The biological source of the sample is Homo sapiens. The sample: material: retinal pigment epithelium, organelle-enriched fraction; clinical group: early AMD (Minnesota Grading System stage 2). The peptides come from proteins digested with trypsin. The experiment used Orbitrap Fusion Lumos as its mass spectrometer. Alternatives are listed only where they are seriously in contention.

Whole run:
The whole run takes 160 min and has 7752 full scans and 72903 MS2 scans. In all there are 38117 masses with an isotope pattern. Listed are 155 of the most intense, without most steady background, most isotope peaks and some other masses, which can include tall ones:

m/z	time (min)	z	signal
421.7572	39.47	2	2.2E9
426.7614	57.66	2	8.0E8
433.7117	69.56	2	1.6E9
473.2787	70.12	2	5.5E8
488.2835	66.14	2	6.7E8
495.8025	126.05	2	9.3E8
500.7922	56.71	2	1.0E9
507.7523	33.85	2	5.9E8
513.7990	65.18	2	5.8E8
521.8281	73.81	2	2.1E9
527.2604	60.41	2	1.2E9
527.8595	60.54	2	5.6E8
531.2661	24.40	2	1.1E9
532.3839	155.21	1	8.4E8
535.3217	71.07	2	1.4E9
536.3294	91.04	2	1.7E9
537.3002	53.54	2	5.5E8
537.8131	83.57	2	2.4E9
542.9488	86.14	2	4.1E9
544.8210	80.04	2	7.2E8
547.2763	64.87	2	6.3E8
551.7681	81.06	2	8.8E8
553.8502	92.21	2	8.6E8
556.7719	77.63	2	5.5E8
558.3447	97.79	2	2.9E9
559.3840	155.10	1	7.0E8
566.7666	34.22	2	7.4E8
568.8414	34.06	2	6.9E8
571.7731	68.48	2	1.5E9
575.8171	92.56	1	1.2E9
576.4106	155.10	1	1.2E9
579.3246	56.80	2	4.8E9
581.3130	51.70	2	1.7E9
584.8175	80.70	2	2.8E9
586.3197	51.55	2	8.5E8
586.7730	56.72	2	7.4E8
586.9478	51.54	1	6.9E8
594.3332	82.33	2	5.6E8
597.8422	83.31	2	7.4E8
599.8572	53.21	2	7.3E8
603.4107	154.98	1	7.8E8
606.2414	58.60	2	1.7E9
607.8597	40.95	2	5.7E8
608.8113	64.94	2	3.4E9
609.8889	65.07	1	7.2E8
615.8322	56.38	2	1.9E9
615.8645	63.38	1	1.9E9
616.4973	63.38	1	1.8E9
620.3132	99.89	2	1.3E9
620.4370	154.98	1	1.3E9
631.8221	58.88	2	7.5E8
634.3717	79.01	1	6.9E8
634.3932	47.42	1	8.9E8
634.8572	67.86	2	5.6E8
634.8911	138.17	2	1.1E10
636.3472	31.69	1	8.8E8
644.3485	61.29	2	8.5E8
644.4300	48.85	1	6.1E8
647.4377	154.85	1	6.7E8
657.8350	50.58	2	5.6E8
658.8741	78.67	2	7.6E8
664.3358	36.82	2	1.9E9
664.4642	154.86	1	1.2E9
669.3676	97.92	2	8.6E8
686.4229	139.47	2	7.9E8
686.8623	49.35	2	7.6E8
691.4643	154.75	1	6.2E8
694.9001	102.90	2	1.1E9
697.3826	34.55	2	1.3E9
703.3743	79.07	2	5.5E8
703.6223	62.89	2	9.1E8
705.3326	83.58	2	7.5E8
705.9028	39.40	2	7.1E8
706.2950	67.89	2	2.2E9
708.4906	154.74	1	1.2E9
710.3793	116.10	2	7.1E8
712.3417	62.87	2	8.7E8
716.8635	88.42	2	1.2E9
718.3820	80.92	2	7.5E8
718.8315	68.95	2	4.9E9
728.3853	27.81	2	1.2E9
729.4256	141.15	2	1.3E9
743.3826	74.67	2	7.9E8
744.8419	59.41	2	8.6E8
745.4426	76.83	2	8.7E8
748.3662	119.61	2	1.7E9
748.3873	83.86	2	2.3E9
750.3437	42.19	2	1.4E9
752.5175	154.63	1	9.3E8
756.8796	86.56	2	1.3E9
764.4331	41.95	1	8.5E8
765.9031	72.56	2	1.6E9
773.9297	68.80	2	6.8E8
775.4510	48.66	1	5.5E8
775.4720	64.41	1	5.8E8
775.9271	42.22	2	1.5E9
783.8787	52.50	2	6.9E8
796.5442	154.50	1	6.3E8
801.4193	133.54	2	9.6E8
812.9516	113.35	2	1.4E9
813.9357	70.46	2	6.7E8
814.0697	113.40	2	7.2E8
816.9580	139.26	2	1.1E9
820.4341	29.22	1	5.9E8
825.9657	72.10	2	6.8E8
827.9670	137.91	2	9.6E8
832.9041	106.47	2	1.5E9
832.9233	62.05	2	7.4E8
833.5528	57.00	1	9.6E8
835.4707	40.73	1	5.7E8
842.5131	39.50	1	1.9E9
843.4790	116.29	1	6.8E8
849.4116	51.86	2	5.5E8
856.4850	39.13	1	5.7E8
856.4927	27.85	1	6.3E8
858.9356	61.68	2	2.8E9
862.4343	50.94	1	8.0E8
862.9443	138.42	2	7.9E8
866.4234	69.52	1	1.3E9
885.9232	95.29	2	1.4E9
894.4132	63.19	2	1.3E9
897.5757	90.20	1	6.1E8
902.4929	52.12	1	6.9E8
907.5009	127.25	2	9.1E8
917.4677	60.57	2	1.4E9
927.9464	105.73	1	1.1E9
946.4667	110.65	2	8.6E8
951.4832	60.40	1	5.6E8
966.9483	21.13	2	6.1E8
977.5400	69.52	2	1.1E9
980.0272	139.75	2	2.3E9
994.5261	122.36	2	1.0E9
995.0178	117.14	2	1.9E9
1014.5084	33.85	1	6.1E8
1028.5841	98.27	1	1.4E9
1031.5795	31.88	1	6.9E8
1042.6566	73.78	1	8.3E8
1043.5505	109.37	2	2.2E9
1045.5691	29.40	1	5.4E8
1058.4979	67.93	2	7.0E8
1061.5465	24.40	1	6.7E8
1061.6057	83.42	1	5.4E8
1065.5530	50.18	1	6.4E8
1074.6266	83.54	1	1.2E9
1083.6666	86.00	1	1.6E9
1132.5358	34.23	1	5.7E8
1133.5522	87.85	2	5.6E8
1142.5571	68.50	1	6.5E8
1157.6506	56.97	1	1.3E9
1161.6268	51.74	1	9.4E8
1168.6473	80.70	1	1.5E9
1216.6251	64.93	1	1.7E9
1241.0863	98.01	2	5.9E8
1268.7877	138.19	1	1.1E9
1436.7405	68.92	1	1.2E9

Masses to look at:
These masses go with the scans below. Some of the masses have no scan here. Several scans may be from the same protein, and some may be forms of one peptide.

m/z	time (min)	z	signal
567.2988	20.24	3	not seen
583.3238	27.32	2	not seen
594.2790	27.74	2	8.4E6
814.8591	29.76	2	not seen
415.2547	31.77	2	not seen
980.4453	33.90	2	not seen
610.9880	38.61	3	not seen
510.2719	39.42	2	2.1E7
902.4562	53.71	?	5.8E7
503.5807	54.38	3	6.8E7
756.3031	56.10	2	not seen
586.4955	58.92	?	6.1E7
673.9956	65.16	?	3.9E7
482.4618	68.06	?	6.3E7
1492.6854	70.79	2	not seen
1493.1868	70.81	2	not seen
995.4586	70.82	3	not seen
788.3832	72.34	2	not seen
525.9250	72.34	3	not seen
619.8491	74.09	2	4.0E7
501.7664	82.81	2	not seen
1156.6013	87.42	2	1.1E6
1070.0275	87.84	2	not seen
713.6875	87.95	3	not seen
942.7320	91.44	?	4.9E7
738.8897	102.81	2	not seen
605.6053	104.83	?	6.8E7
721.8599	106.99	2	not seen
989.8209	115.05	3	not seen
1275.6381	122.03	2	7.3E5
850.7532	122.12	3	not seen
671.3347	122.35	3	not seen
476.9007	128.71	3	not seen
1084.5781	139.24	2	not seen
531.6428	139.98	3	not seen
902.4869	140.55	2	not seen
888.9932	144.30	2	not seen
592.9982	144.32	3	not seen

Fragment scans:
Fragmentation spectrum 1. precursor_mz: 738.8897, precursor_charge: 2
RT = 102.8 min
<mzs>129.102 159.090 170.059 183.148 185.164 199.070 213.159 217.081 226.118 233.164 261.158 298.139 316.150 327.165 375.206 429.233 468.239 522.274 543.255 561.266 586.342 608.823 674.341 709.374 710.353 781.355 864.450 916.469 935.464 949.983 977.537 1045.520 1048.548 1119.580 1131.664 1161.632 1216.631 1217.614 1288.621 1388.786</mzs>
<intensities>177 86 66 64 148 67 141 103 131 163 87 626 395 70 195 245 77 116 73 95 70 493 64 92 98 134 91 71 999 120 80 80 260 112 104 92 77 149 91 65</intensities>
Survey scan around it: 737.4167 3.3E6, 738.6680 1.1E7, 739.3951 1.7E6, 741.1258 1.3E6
Peptide matches:
1) DTVLLPQTSFPMK, high
Protein: Isoleucine--tRNA ligase, mitochondrial (IARS2, Q9NSE4)
Matched peaks: y3 at 375.206 | y4 at 522.274 | y6 at 710.353 | y8 at 935.464 | y8^2+ at 468.239 | y9 at 1048.548 | y10 at 1161.632 | b2 at 217.081 | b3 at 316.150 | b4 at 429.233 | y1-H2O at 129.102 | b2-H2O at 199.070 | b3-H2O at 298.139 | internal-VL-CO at 185.164 | internal-VL at 213.159 | internal-PQ at 226.118 | internal-PQT at 327.165 | internal-PQTSF at 561.266

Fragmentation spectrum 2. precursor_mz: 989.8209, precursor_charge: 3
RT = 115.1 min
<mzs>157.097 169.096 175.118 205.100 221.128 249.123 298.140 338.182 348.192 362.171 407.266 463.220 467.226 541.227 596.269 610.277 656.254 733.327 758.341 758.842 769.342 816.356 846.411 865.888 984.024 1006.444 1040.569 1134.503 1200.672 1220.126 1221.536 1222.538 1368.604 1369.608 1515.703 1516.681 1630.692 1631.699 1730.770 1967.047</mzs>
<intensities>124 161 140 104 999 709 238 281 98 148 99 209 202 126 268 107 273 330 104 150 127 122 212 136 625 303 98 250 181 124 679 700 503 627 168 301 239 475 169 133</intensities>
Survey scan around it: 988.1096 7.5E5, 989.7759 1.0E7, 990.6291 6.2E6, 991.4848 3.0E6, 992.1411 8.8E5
Peptide matches:
1) TMPAEGADDIPGPVTWEPRPENSIFLK, low
Protein: Insulin-like growth factor 1 receptor (IGF1R, P08069), if the peptide is right
Matched peaks: y3 at 407.266 | y10 at 1200.672 | y17 at 1967.047 | y17^2+ at 984.024 | y18^2+ at 1040.569 | a2 at 205.100
Likely co-fragmented peptide: TFVDFFSQC(cam)LHEEYR, charge 2, m/z 989.44; its peaks: y1 at 175.118 | b2 at 249.123 | y2 at 338.182 | b3 at 348.192 | b4 at 463.220 | y3 at 467.226 | y4 at 596.269 | y5 at 733.327 | y6 at 846.411 | y7 at 1006.444 | y8 at 1134.503 | y9 at 1221.536 | y10 at 1368.604 | y12 at 1630.692

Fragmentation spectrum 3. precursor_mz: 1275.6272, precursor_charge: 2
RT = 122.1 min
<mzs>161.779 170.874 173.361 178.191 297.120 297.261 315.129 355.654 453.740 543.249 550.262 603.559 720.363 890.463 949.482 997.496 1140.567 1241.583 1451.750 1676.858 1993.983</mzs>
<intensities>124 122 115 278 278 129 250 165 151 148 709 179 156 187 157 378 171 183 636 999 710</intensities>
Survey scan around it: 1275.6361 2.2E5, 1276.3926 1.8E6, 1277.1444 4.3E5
Peptide matches:
1) EANLEPGYPQPLTSYGLGIPYDR, fairly high
Protein: Matrix metalloproteinase-15 (MMP15, P51511)
Matched peaks: y4 at 550.262 | y6 at 720.363 | y8 at 890.463 | y10 at 1140.567 | y13 at 1451.750 | y15 at 1676.858 | y18 at 1993.983 | y18^2+ at 997.496 | b3 at 315.129 | b3-H2O at 297.120

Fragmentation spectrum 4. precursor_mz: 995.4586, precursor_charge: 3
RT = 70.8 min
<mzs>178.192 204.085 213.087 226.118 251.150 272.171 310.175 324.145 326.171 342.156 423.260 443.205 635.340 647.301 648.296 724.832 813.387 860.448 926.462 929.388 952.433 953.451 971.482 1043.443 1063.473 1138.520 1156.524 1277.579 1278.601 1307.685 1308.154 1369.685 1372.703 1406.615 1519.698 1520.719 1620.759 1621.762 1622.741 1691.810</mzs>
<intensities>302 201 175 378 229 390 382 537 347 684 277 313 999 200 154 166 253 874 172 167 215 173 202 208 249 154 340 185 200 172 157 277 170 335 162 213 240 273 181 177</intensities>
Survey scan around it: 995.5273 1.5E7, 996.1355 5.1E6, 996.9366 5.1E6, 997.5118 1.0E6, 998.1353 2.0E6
Peptide matches:
1) GFHTEEDIGGLHATIEC(cam)EQPQPDLYK, high
Protein: Phospholipid-transporting ATPase IH (ATP11A, P98196)
Matched peaks: y2 at 310.175 | y3 at 423.260 | y5 at 635.340 | y7 at 860.448 | y10 at 1277.579 | y11 at 1406.615 | y12 at 1519.698 | y13 at 1620.759 | y14 at 1691.810 | y16^2+ at 971.482 | b3 at 342.156 | b4 at 443.205 | b8 at 929.388 | b10 at 1043.443 | b11 at 1156.524 | b12^2+ at 647.301 | b3-H2O at 324.145 | b11-H2O at 1138.520 | internal-PD at 213.087 | internal-QP at 226.118 | internal-LH at 251.150 | internal-PDL at 326.171 | y13 13C at 1621.762

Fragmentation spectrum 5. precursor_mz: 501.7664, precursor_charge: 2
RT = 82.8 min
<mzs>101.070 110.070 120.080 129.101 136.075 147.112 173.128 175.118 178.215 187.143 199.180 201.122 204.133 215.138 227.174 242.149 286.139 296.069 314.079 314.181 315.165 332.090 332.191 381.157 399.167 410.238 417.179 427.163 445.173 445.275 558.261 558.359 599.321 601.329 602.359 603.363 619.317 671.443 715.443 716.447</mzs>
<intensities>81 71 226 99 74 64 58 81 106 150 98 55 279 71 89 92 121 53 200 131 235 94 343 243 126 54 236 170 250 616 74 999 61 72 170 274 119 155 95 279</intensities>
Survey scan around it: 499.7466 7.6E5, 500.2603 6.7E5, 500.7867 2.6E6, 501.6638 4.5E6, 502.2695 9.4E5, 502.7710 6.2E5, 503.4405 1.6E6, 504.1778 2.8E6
Peptide matches:
1) C(pyrocam)STILLQGK, medium
Protein: Sodium/potassium-transporting ATPase subunit alpha-3 (ATP1A3, P13637), if the peptide is right
Matched peaks: y1 at 147.112 | y2 at 204.133 | y3 at 332.191 | y4 at 445.275 | y5 at 558.359 | y6 at 671.443 | b3 at 332.090 | b4 at 445.173 | b5 at 558.261 | y1-H2O at 129.101 | y3-H2O at 314.181 | y3-NH3 at 315.165 | b3-H2O at 314.079 | b4-H2O at 427.163 | a4 at 417.179 | internal-TI-CO at 187.143 | internal-IL-CO at 199.180 | internal-TI at 215.138 | internal-IL at 227.174 | internal-LQ at 242.149 | imm Q at 101.070

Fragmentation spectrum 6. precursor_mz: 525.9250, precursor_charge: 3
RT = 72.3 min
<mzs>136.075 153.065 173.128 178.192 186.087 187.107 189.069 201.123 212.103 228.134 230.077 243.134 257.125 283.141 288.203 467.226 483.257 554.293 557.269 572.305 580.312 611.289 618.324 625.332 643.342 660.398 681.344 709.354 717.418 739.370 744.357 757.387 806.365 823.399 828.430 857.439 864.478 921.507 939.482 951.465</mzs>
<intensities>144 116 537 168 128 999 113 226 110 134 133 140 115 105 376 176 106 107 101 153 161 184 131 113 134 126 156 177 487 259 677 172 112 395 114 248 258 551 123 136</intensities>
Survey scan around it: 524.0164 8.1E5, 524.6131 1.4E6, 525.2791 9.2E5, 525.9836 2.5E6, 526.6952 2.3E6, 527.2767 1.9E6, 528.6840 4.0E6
Peptide matches:
1) DVDNFKLPEDDLR, fairly high
Protein: Matrix metalloproteinase-15 (MMP15, P51511)
Matched peaks: y2 at 288.203 | y6 at 744.357 | y7 at 857.439 | y11^2+ at 681.344 | a2 at 187.107

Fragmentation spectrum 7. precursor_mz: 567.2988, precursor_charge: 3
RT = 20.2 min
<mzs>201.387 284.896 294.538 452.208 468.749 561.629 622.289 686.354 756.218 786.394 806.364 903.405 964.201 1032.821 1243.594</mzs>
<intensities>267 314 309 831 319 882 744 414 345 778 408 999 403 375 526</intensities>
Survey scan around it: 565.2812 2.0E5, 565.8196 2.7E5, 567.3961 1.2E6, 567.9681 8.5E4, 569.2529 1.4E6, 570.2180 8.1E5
Peptide matches:
1) KSLKPDKPDSEEQAK, fairly high
Protein: Alpha-catulin (CTNNAL1, Q9UBT7)
Matched peaks: y7 at 806.364 | y8 at 903.405 | y8^2+ at 452.208 | y11 at 1243.594 | y11^2+ at 622.289 | y12^2+ at 686.354 | y14^2+ at 786.394 | prec-NH3^3+ at 561.629

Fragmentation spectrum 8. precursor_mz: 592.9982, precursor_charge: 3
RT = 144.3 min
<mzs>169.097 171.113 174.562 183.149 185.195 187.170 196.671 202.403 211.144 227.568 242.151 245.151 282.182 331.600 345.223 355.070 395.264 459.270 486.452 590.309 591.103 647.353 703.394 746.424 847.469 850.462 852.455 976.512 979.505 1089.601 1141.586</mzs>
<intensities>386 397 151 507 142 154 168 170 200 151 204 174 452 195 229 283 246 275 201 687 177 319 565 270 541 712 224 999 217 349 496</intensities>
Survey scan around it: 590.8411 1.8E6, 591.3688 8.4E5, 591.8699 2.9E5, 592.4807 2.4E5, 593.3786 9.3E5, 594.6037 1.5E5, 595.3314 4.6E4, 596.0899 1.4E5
Peptide matches:
1) GLAPALLYQFLMNGIR, high
Protein: Solute carrier family 25 member 35 (SLC25A35, Q3KQZ1)
Matched peaks: y3 at 345.223 | y4 at 459.270 | y5 at 590.309 | y6 at 703.394 | y7 at 850.462 | y9 at 1141.586 | b2 at 171.113 | b3 at 242.151 | internal-LAP at 282.182 | internal-PALL at 395.264

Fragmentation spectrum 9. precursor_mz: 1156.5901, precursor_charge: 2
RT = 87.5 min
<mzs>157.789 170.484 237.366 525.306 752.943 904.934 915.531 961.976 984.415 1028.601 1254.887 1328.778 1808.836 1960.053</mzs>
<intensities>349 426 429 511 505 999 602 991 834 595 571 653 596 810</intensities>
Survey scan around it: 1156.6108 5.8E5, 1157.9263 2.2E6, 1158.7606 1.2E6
Peptide matches:
1) LPMASSMEHGKDLPSVQLLMK, low
Protein: Spectrin beta chain, non-erythrocytic 2 (SPTBN2, O15020), if the peptide is right
Matched peaks: y8 at 915.531 | y9 at 1028.601 | y12 at 1328.778 | b9 at 984.415 | b17 at 1808.836 | b17^2+ at 904.934

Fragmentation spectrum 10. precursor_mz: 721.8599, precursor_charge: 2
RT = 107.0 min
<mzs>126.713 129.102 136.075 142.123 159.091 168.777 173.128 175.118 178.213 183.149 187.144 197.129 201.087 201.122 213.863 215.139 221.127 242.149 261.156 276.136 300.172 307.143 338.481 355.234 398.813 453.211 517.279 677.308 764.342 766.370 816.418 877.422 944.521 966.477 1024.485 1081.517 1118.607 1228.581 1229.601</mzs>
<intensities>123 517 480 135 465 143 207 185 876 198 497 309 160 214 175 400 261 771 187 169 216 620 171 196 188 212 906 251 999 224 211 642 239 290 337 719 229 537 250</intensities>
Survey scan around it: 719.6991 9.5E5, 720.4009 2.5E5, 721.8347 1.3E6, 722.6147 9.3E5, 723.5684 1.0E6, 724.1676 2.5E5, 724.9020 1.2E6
Peptide matches:
1) ITFGFISC(cam)PIC(cam)K, high
Protein: E3 ubiquitin-protein ligase MYCBP2 (MYCBP2, O75592)
Matched peaks: y2 at 307.143 | y4 at 517.279 | y5 at 677.308 | y6 at 764.342 | y7 at 877.422 | y8 at 1024.485 | y9 at 1081.517 | y10 at 1228.581 | b2 at 215.139 | y1-H2O at 129.102 | b2-H2O at 197.129 | a2 at 187.144 | internal-IS-CO at 173.128 | internal-IS at 201.122 | internal-TFGF at 453.211

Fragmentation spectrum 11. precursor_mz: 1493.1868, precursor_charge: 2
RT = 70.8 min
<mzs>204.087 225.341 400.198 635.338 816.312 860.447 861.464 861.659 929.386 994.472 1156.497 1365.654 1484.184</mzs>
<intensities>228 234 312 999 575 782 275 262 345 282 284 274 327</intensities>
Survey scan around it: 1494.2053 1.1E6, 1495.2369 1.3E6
Peptide matches:
1) GFHTEEDIGGLHATIEC(cam)EQPQPDLYK via the M+1 peak, low
Protein: Phospholipid-transporting ATPase IH (ATP11A, P98196), if the peptide is right
Matched peaks: y5 at 635.338 | y7 at 860.447 | b7 at 816.312 | b8 at 929.386 | prec-NH3^2+ at 1484.184

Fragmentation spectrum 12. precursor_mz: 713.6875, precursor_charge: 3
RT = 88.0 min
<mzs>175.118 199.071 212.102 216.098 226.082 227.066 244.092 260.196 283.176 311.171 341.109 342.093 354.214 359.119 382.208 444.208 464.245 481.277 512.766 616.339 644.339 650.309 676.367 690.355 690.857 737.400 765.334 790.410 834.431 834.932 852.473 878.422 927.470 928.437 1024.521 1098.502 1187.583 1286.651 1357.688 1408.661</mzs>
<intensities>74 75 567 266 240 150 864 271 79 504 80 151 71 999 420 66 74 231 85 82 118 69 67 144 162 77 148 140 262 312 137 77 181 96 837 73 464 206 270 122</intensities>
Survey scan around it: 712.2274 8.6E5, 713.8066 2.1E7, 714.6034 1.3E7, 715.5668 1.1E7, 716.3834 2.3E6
Peptide matches:
1) NEDIPNVAVYPHNGMIDLK, high
Protein: Sodium/potassium-transporting ATPase subunit beta-3 (ATP1B3, P54709)
Matched peaks: y2 at 260.196 | y6 at 676.367 | y7 at 790.410 | y8 at 927.470 | y9 at 1024.521 | y9^2+ at 512.766 | y10 at 1187.583 | y11 at 1286.651 | y12 at 1357.688 | y15^2+ at 834.431 | b2 at 244.092 | b3 at 359.119 | b2-H2O at 226.082 | b2-NH3 at 227.066 | b3-H2O at 341.109 | b3-NH3 at 342.093 | b7-NH3 at 765.334 | b10-NH3 at 1098.502 | a2 at 216.098 | internal-PN at 212.102 | internal-PNV at 311.171 | internal-PNVA at 382.208 | internal-PNVAV at 481.277 | internal-PNVAVY at 644.339 | internal-PHNGMI at 650.309 | y15^2+ 13C at 834.932

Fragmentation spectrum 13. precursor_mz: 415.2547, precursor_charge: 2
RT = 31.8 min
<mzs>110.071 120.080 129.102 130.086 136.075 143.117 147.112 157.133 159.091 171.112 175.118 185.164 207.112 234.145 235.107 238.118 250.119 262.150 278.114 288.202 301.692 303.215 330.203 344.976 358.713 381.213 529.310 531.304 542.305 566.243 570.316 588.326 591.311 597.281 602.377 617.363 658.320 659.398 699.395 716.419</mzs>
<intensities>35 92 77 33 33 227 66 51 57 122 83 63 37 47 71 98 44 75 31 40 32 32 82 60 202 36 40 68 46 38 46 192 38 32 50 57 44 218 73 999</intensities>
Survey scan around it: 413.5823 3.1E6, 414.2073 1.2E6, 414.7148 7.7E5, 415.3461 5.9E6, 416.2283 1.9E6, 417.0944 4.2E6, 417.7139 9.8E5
Peptide matches:
1) IGGWLRK, fairly high
Protein: CD63 antigen (CD63, P08962) (or a close relative)
Matched peaks: y1 at 147.112 | y2 at 303.215 | y4 at 602.377 | y4^2+ at 301.692 | y5 at 659.398 | y5^2+ at 330.203 | y6 at 716.419 | y6^2+ at 358.713 | b2 at 171.112 | y1-H2O at 129.102 | y1-NH3 at 130.086 | y6-NH3 at 699.395 | a2 at 143.117 | imm W at 159.091

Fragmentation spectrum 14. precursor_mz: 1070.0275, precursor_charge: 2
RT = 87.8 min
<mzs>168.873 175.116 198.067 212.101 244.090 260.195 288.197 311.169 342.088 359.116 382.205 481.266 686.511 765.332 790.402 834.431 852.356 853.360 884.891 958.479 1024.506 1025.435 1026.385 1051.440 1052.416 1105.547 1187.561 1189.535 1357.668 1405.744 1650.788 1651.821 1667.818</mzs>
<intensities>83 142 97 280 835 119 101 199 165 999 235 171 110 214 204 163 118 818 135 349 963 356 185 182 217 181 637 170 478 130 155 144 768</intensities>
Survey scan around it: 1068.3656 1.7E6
The same neutral mass as scan 12, in a different charge state and at about the same time. Shared peaks include that scan's b2, b3, y2, y7, y9, y10, y12 and y15^2+.
Peptide matches:
1) NEDIPNVAVYPHNGMIDLK, fairly high
Protein: Sodium/potassium-transporting ATPase subunit beta-3 (ATP1B3, P54709)
Matched peaks: y2 at 260.195 | y7 at 790.402 | y9 at 1024.506 | y10 at 1187.561 | y12 at 1357.668 | y15 at 1667.818 | y15^2+ at 834.431 | b2 at 244.090 | b3 at 359.116 | y15-NH3 at 1650.788 | b3-NH3 at 342.088 | b7-NH3 at 765.332 | internal-PN at 212.101 | internal-PNV at 311.169 | internal-PNVA at 382.205

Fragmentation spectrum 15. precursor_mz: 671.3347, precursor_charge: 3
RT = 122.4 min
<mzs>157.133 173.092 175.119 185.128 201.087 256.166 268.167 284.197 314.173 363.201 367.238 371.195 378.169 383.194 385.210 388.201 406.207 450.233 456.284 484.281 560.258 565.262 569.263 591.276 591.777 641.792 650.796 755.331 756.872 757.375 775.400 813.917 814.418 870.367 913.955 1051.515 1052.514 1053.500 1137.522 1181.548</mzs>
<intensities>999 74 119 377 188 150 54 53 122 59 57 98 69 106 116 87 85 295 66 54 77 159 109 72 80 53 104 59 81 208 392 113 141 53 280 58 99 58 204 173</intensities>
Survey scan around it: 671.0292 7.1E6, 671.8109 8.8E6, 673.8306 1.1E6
Peptide matches:
1) IGSGYSGTVRGHIYNSTSR, low
Protein: E3 ubiquitin-protein ligase MYCBP2 (MYCBP2, O75592), if the peptide is right
Matched peaks: y1 at 175.119 | y3 at 363.201 | y4 at 450.233 | b6 at 565.262

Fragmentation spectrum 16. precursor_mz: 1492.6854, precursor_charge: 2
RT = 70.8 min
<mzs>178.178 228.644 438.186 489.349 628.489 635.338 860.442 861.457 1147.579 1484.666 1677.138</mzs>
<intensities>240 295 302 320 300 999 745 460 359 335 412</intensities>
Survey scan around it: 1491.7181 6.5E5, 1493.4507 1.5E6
Peptide matches:
1) GFHTEEDIGGLHATIEC(cam)EQPQPDLYK, low
Protein: Phospholipid-transporting ATPase IH (ATP11A, P98196), if the peptide is right
Matched peaks: y5 at 635.338 | y7 at 860.442

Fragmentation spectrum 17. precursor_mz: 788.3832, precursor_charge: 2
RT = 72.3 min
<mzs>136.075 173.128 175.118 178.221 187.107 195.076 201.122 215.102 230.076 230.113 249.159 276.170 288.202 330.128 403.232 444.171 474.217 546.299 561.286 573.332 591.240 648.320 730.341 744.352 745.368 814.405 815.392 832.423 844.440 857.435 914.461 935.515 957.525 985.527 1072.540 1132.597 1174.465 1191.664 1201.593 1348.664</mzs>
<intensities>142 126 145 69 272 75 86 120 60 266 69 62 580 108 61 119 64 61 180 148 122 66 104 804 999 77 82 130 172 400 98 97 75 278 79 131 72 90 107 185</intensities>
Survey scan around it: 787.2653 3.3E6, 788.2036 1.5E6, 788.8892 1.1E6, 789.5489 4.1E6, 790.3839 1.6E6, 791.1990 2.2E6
The same neutral mass as scan 6, at another charge and at about the same time. Shared peaks include that scan's y2, y6 and y7.
Peptide matches:
1) DVDNFKLPEDDLR, high
Protein: Matrix metalloproteinase-15 (MMP15, P51511)
Matched peaks: y1 at 175.118 | y2 at 288.202 | y3 at 403.232 | y6 at 744.352 | y7 at 857.435 | y8 at 985.527 | y9 at 1132.597 | b2 at 215.102 | b3 at 330.128 | b4 at 444.171 | b5 at 591.240 | b7 at 832.423 | b7-H2O at 814.405 | b7-NH3 at 815.392 | a2 at 187.107 | internal-DN at 230.076 | internal-FK at 276.170

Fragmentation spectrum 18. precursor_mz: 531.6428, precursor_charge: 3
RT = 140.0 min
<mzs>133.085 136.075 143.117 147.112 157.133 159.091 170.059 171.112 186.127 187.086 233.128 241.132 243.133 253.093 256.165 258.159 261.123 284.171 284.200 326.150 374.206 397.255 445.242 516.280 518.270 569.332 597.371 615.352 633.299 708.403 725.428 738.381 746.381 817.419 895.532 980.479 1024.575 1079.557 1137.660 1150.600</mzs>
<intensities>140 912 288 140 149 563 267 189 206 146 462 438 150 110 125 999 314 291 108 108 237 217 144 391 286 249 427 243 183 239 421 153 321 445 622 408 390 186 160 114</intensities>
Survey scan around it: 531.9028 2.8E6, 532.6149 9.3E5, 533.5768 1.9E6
Peptide matches:
1) WVGILEGLQSILHK, high
Protein: Serine/threonine-protein kinase MRCK beta (CDC42BPB, Q9Y5S2)
Matched peaks: y1 at 147.112 | y2 at 284.171 | y3 at 397.255 | y5 at 597.371 | y6 at 725.428 | y8 at 895.532 | y9 at 1024.575 | y10 at 1137.660 | y10^2+ at 569.332 | y6-NH3 at 708.403 | a2 at 258.159 | imm W at 159.091

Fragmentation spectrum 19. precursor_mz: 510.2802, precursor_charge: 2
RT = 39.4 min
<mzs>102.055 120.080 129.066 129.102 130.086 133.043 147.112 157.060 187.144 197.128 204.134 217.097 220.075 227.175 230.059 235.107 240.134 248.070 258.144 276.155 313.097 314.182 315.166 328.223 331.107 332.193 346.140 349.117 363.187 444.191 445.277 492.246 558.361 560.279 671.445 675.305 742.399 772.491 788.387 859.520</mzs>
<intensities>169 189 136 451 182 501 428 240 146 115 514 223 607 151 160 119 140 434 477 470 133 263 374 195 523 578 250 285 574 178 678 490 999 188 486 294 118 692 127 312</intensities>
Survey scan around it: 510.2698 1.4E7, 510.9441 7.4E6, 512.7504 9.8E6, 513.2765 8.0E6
Peptide matches:
1) C(cam)STILLQGK, high
Protein: Sodium/potassium-transporting ATPase subunit alpha-3 (ATP1A3, P13637)
Matched peaks: y1 at 147.112 | y2 at 204.134 | y3 at 332.193 | y4 at 445.277 | y5 at 558.361 | y6 at 671.445 | y7 at 772.491 | y8 at 859.520 | b2 at 248.070 | b3 at 349.117 | y1-H2O at 129.102 | y1-NH3 at 130.086 | y3-H2O at 314.182 | y3-NH3 at 315.166 | b2-H2O at 230.059 | b3-H2O at 331.107 | b4-H2O at 444.191 | a1 at 133.043 | a2 at 220.075 | internal-IL at 227.175 | internal-TIL at 328.223

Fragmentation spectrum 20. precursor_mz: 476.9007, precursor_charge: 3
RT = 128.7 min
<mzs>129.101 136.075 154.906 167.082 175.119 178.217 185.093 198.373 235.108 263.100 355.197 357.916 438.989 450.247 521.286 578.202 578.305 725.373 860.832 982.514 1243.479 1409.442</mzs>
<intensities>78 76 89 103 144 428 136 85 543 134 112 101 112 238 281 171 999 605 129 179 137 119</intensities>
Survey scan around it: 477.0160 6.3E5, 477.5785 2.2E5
Peptide matches:
1) DFSPSGIFGAFQR, high
Protein: ATP synthase F(0) complex subunit f, mitochondrial (ATP5MF, P56134)
Matched peaks: y1 at 175.119 | y3 at 450.247 | y4 at 521.286 | y5 at 578.305 | y6 at 725.373 | y9 at 982.514 | b2 at 263.100 | a2 at 235.108 | internal-SP-H2O at 167.082 | internal-SP at 185.093 | internal-PSGI at 355.197

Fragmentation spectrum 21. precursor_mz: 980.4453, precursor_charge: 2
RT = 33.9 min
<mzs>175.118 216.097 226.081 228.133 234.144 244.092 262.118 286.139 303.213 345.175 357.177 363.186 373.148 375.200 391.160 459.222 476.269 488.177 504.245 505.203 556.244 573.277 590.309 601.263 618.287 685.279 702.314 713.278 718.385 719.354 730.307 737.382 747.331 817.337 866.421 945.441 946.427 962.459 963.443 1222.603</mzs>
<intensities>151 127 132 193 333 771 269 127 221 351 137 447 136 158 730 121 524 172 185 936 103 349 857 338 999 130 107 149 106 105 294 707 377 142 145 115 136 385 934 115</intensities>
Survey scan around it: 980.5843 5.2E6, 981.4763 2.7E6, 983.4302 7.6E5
Peptide matches:
1) VADYC(cam)ENNYIQATDKR, fairly high
Protein: Abl interactor 1 (ABI1, Q8IZP0)
Matched peaks: y1 at 175.118 | y2 at 303.213 | y6 at 718.385 | y10 at 1222.603 | b3 at 286.139 | y12-H2O^2+ at 747.331

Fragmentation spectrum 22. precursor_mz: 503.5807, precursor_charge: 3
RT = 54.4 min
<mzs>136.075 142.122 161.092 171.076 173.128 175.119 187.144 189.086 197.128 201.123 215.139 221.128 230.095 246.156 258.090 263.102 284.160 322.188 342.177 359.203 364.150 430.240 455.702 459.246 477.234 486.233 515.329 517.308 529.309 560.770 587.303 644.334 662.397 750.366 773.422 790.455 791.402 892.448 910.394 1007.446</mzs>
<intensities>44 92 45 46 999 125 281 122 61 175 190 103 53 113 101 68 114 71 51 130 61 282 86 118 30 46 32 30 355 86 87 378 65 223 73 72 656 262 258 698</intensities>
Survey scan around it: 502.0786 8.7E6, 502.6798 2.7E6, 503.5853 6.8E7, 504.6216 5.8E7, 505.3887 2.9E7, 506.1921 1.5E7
Peptide matches:
1) SLTSLPC(cam)YQHFR, high
Protein: Membrane frizzled-related protein (MFRP, Q9BY79)
Matched peaks: y1 at 175.119 | y2 at 322.188 | y3 at 459.246 | y4 at 587.303 | y5 at 750.366 | y6 at 910.394 | y6^2+ at 455.702 | y7 at 1007.446 | y8^2+ at 560.770 | b2 at 201.123 | b3-H2O at 284.160 | a2 at 173.128 | internal-TS-CO at 161.092 | internal-TS-H2O at 171.076 | internal-TS at 189.086 | internal-PC(cam)-CO at 230.095 | internal-PC(cam) at 258.090 | imm Y at 136.075
Likely co-fragmented peptide: ITFDVAPSR, charge 2, m/z 503.27; its peaks: b2 at 215.139 | y3 at 359.203 | y4 at 430.240 | b4 at 477.234 | y5 at 529.309 | y6 at 644.334 | y7 at 791.402 | y8 at 892.448

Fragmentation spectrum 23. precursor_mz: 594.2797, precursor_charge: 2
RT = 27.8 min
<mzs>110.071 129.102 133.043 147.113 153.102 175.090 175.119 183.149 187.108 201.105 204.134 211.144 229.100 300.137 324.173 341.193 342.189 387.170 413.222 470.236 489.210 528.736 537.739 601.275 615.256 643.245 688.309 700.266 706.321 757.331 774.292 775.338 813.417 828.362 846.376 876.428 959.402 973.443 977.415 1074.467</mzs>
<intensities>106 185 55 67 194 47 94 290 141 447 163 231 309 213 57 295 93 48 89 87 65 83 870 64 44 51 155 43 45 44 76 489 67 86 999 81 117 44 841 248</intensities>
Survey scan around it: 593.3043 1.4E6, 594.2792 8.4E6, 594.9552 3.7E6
Peptide matches:
1) LPMASSMEHGK, high
Protein: Spectrin beta chain, non-erythrocytic 2 (SPTBN2, O15020)
Matched peaks: y1 at 147.113 | y2 at 204.134 | y3 at 341.193 | y4 at 470.236 | y5 at 601.275 | y6 at 688.309 | y7 at 775.338 | y8 at 846.376 | y9 at 977.415 | y9^2+ at 489.210 | y10 at 1074.467 | y10^2+ at 537.739 | b2 at 211.144 | b3 at 342.189 | b4 at 413.222 | y1-H2O at 129.102 | y2-NH3 at 187.108 | y7-H2O at 757.331 | y8-H2O at 828.362 | y9-H2O at 959.402 | y10-H2O^2+ at 528.736 | b3-H2O at 324.173 | a2 at 183.149 | internal-PM-CO at 201.105 | internal-PM at 229.100 | internal-PMA at 300.137 | internal-PMAS at 387.170 | imm H at 110.071

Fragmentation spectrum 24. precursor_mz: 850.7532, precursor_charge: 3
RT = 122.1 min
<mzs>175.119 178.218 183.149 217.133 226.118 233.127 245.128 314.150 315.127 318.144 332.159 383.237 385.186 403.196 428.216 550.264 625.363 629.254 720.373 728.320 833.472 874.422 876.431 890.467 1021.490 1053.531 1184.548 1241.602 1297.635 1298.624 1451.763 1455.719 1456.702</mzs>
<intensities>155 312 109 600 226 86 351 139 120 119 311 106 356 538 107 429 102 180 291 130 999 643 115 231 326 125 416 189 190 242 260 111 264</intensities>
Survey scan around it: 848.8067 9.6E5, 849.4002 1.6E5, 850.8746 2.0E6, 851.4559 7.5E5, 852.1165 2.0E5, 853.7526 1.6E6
Same neutral mass as scan 3, in a different charge state and at about the same time. Recurring here: that scan's b3, y4, y6, y8 and y13.
Peptide matches:
1) EANLEPGYPQPLTSYGLGIPYDR, fairly high
Protein: Matrix metalloproteinase-15 (MMP15, P51511)
Matched peaks: y1 at 175.119 | y4 at 550.264 | y6 at 720.373 | y8 at 890.467 | y9 at 1053.531 | y11 at 1241.602 | y13 at 1451.763 | b3 at 315.127 | b4 at 428.216 | internal-PGY at 318.144

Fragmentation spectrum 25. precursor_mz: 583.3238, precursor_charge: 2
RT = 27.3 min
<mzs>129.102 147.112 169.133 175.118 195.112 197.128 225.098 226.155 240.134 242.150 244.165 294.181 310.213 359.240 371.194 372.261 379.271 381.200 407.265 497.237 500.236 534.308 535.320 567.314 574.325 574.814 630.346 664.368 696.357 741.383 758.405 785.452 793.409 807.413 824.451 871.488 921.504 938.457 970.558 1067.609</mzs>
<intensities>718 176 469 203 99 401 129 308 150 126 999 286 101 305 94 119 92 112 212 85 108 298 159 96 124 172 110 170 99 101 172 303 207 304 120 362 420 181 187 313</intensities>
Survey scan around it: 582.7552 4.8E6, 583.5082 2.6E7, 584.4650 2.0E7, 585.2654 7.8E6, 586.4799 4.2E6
Peptide matches:
1) SHRPTLDALR, high
Protein: Spectrin beta chain, non-erythrocytic 2 (SPTBN2, O15020)
Matched peaks: y1 at 175.118 | y3 at 359.240 | y5^2+ at 294.181 | y7 at 785.452 | b2 at 225.098 | b3 at 381.200 | b7 at 807.413 | prec-H2O^2+ at 574.325 | prec-NH3^2+ at 574.814

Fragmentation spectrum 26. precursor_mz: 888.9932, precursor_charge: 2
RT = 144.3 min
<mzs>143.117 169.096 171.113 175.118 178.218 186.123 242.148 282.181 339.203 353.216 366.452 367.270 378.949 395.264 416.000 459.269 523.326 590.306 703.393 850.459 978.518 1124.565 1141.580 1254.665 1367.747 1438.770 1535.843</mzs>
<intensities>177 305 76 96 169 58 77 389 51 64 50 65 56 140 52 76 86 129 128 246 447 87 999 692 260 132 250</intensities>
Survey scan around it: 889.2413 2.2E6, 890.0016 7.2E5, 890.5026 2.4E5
Same neutral mass as scan 8, at another charge and at about the same time. Shared peaks include that scan's b2, b3, y4, y5, y6, y7 and y9.
Peptide matches:
1) GLAPALLYQFLMNGIR, high
Protein: Solute carrier family 25 member 35 (SLC25A35, Q3KQZ1)
Matched peaks: y1 at 175.118 | y4 at 459.269 | y5 at 590.306 | y6 at 703.393 | y7 at 850.459 | y8 at 978.518 | y9 at 1141.580 | y10 at 1254.665 | y11 at 1367.747 | y12 at 1438.770 | y13 at 1535.843 | b2 at 171.113 | b3 at 242.148 | b4 at 339.203 | b6 at 523.326 | y9-NH3 at 1124.565 | a2 at 143.117 | internal-AP at 169.096 | internal-LAP at 282.181 | internal-LAPA at 353.216 | internal-PALL at 395.264

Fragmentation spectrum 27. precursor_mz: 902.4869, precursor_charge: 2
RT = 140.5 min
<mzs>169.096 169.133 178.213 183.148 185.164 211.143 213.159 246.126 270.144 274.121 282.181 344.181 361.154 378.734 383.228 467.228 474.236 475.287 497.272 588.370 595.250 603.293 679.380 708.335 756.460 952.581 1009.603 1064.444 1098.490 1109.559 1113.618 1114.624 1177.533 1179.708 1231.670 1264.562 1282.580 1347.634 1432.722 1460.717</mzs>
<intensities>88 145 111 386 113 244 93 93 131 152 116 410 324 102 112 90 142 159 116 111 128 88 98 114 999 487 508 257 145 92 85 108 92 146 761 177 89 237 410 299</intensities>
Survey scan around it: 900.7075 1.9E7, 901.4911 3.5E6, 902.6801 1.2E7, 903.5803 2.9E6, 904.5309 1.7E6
Peptide matches:
1) SLC(cam)LVPVTLLLSNC(cam)SK, fairly high
Protein: Trafficking protein particle complex subunit 8 (TRAPPC8, Q9Y2L5)
Matched peaks: y5 at 595.250 | y6 at 708.335 | y11 at 1231.670 | b3 at 361.154 | b4 at 474.236
Likely co-fragmented peptide: IVGYFVSGC(cam)DPSIMGIGPVPAISGALK, charge 3, m/z 902.47; its peaks: b2 at 213.159 | y5 at 475.287 | y6 at 588.370 | b6 at 679.380 | y8 at 756.460 | y10 at 952.581 | y11 at 1009.603 | b10 at 1098.490 | y13 at 1179.708 | b12 at 1282.580

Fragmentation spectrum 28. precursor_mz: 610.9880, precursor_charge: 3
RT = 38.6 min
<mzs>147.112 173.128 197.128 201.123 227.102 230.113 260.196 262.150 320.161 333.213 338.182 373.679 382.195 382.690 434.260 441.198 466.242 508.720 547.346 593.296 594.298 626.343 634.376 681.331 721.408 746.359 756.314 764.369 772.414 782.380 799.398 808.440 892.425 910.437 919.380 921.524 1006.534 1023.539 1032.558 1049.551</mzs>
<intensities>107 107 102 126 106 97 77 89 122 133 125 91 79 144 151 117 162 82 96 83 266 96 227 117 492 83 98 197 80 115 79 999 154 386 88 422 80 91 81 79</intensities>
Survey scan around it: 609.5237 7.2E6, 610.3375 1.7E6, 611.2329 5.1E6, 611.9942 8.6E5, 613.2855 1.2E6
Peptide matches:
1) SLHQQSTQLSSSLTSVK, high
Protein: Prominin-1 (PROM1, O43490)
Matched peaks: y1 at 147.112 | y3 at 333.213 | y4 at 434.260 | y5 at 547.346 | y6 at 634.376 | y7 at 721.408 | y8 at 808.440 | y9 at 921.524 | b2 at 201.123 | b3 at 338.182 | b4 at 466.242 | b5 at 594.298 | b6 at 681.331 | b7 at 782.380 | b8 at 910.437 | y10-NH3 at 1032.558 | b7-H2O at 764.369 | b7-H2O^2+ at 382.690 | b8-H2O at 892.425 | a2 at 173.128 | internal-TQ at 230.113

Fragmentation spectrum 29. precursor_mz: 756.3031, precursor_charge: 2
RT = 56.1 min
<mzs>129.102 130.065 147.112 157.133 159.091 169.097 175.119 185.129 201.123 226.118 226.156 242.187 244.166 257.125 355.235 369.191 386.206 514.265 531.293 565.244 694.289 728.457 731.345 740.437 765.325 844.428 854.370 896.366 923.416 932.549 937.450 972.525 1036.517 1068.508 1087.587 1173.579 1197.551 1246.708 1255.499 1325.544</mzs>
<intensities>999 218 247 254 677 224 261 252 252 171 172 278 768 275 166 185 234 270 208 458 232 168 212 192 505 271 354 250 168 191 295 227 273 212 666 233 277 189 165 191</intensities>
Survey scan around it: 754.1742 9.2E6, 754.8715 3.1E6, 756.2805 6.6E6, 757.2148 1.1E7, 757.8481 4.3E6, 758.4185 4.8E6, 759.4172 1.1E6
Peptide matches:
1) WAD(-h2o)NFMAEGC(cam)GGSK, very low
Protein: Solute carrier family 35 member F6 (SLC35F6, Q8N357), if the peptide is right
Matched peaks: y1 at 147.112 | y6 at 565.244 | y7 at 694.289 | y8 at 765.325 | y9 at 896.366 | y13 at 1325.544 | y1-H2O at 129.102 | imm W at 159.091

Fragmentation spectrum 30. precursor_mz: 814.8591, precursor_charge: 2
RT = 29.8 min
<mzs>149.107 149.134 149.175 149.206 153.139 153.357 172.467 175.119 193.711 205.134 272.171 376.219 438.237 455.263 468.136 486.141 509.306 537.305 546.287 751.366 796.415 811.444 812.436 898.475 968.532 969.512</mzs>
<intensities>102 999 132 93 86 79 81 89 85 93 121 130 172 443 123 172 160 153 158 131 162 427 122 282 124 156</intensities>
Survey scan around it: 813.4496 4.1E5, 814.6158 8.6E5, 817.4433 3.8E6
Peptide matches:
1) (pyro)-QDDGSSSASPSVQGAPR, fairly high
Protein: WAS protein family homolog 6 (WASH6P, Q9NQA3)
Matched peaks: y1 at 175.119 | y2 at 272.171 | y8 at 811.444 | y9 at 898.475 | y10 at 969.512 | b5-H2O at 468.136

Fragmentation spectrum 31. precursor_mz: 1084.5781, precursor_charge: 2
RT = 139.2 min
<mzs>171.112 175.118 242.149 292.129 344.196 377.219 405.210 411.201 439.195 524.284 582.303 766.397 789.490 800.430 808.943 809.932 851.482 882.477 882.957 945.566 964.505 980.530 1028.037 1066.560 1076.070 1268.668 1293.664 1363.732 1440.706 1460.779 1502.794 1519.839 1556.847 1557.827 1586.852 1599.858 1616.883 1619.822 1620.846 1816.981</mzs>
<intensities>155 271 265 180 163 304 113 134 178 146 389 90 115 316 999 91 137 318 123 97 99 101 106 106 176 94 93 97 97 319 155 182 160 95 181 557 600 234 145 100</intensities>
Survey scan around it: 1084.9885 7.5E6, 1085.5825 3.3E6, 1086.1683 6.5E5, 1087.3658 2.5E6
Peptide matches:
1) IGAYFPPLSLEELRPYFR, high
Protein: Lipase maturation factor 1 (LMF1, Q96S06)
Matched peaks: y1 at 175.118 | y4 at 582.303 | y6 at 851.482 | y7 at 980.530 | y12 at 1519.839 | y13 at 1616.883 | y13^2+ at 808.943 | y14^2+ at 882.477 | y17^2+ at 1028.037 | b2 at 171.112 | b3 at 242.149 | b4 at 405.210 | b14 at 1586.852 | y12-NH3 at 1502.794 | y13-NH3 at 1599.858 | y13-NH3^2+ at 800.430 | a4 at 377.219 | prec-NH3^2+ at 1076.070 | internal-GAY at 292.129 | internal-GAYF at 439.195

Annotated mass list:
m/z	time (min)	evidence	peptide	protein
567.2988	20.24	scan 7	KSLKPDKPDSEEQAK	CTNNAL1
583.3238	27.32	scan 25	SHRPTLDALR	SPTBN2
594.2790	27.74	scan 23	LPMASSMEHGK	SPTBN2
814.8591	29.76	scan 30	(pyro)-QDDGSSSASPSVQGAPR	WASH6P
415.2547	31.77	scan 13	IGGWLRK	CD63 (or a close relative)
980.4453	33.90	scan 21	VADYC(cam)ENNYIQATDKR	ABI1
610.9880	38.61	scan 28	SLHQQSTQLSSSLTSVK	PROM1
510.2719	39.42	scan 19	C(cam)STILLQGK	ATP1A3
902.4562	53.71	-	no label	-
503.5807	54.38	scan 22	SLTSLPC(cam)YQHFR	MFRP
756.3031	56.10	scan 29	WAD(-h2o)NFMAEGC(cam)GGSK (only a guess)	SLC35F6, if the peptide is right
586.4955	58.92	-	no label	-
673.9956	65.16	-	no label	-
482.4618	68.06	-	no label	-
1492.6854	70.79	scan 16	GFHTEEDIGGLHATIEC(cam)EQPQPDLYK (uncertain)	ATP11A, if the peptide is right
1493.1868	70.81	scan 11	GFHTEEDIGGLHATIEC(cam)EQPQPDLYK via the M+1 peak (uncertain)	ATP11A, if the peptide is right
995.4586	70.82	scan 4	GFHTEEDIGGLHATIEC(cam)EQPQPDLYK	ATP11A
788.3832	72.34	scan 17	DVDNFKLPEDDLR	MMP15
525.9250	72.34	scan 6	DVDNFKLPEDDLR	MMP15
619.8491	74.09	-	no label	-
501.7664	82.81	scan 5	C(pyrocam)STILLQGK (uncertain)	ATP1A3, if the peptide is right
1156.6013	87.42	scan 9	LPMASSMEHGKDLPSVQLLMK (uncertain)	SPTBN2, if the peptide is right
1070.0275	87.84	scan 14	NEDIPNVAVYPHNGMIDLK	ATP1B3
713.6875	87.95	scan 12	NEDIPNVAVYPHNGMIDLK	ATP1B3
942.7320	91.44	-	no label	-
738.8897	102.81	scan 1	DTVLLPQTSFPMK	IARS2
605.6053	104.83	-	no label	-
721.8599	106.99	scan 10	ITFGFISC(cam)PIC(cam)K	MYCBP2
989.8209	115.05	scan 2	TMPAEGADDIPGPVTWEPRPENSIFLK (uncertain)	IGF1R, if the peptide is right
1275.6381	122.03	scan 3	EANLEPGYPQPLTSYGLGIPYDR	MMP15
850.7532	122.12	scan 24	EANLEPGYPQPLTSYGLGIPYDR	MMP15
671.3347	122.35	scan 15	IGSGYSGTVRGHIYNSTSR (only a guess)	MYCBP2, if the peptide is right
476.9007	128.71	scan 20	DFSPSGIFGAFQR	ATP5MF
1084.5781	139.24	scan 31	IGAYFPPLSLEELRPYFR	LMF1
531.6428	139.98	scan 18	WVGILEGLQSILHK	CDC42BPB
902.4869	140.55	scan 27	SLC(cam)LVPVTLLLSNC(cam)SK	TRAPPC8
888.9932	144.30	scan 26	GLAPALLYQFLMNGIR	SLC25A35
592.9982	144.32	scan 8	GLAPALLYQFLMNGIR	SLC25A35

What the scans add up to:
- Scans 3, 6, 17 and 24: 2 peptides of Matrix metalloproteinase-15 (MMP15, P51511). These scans cover residues 285-297 and 443-465 of its 669 residues.
- Scans 23 and 25: 2 peptides of Spectrin beta chain, non-erythrocytic 2 (SPTBN2, O15020). These scans cover residues 798-807 and 1508-1518 of its 2390 residues. Scan 9 may belong here too.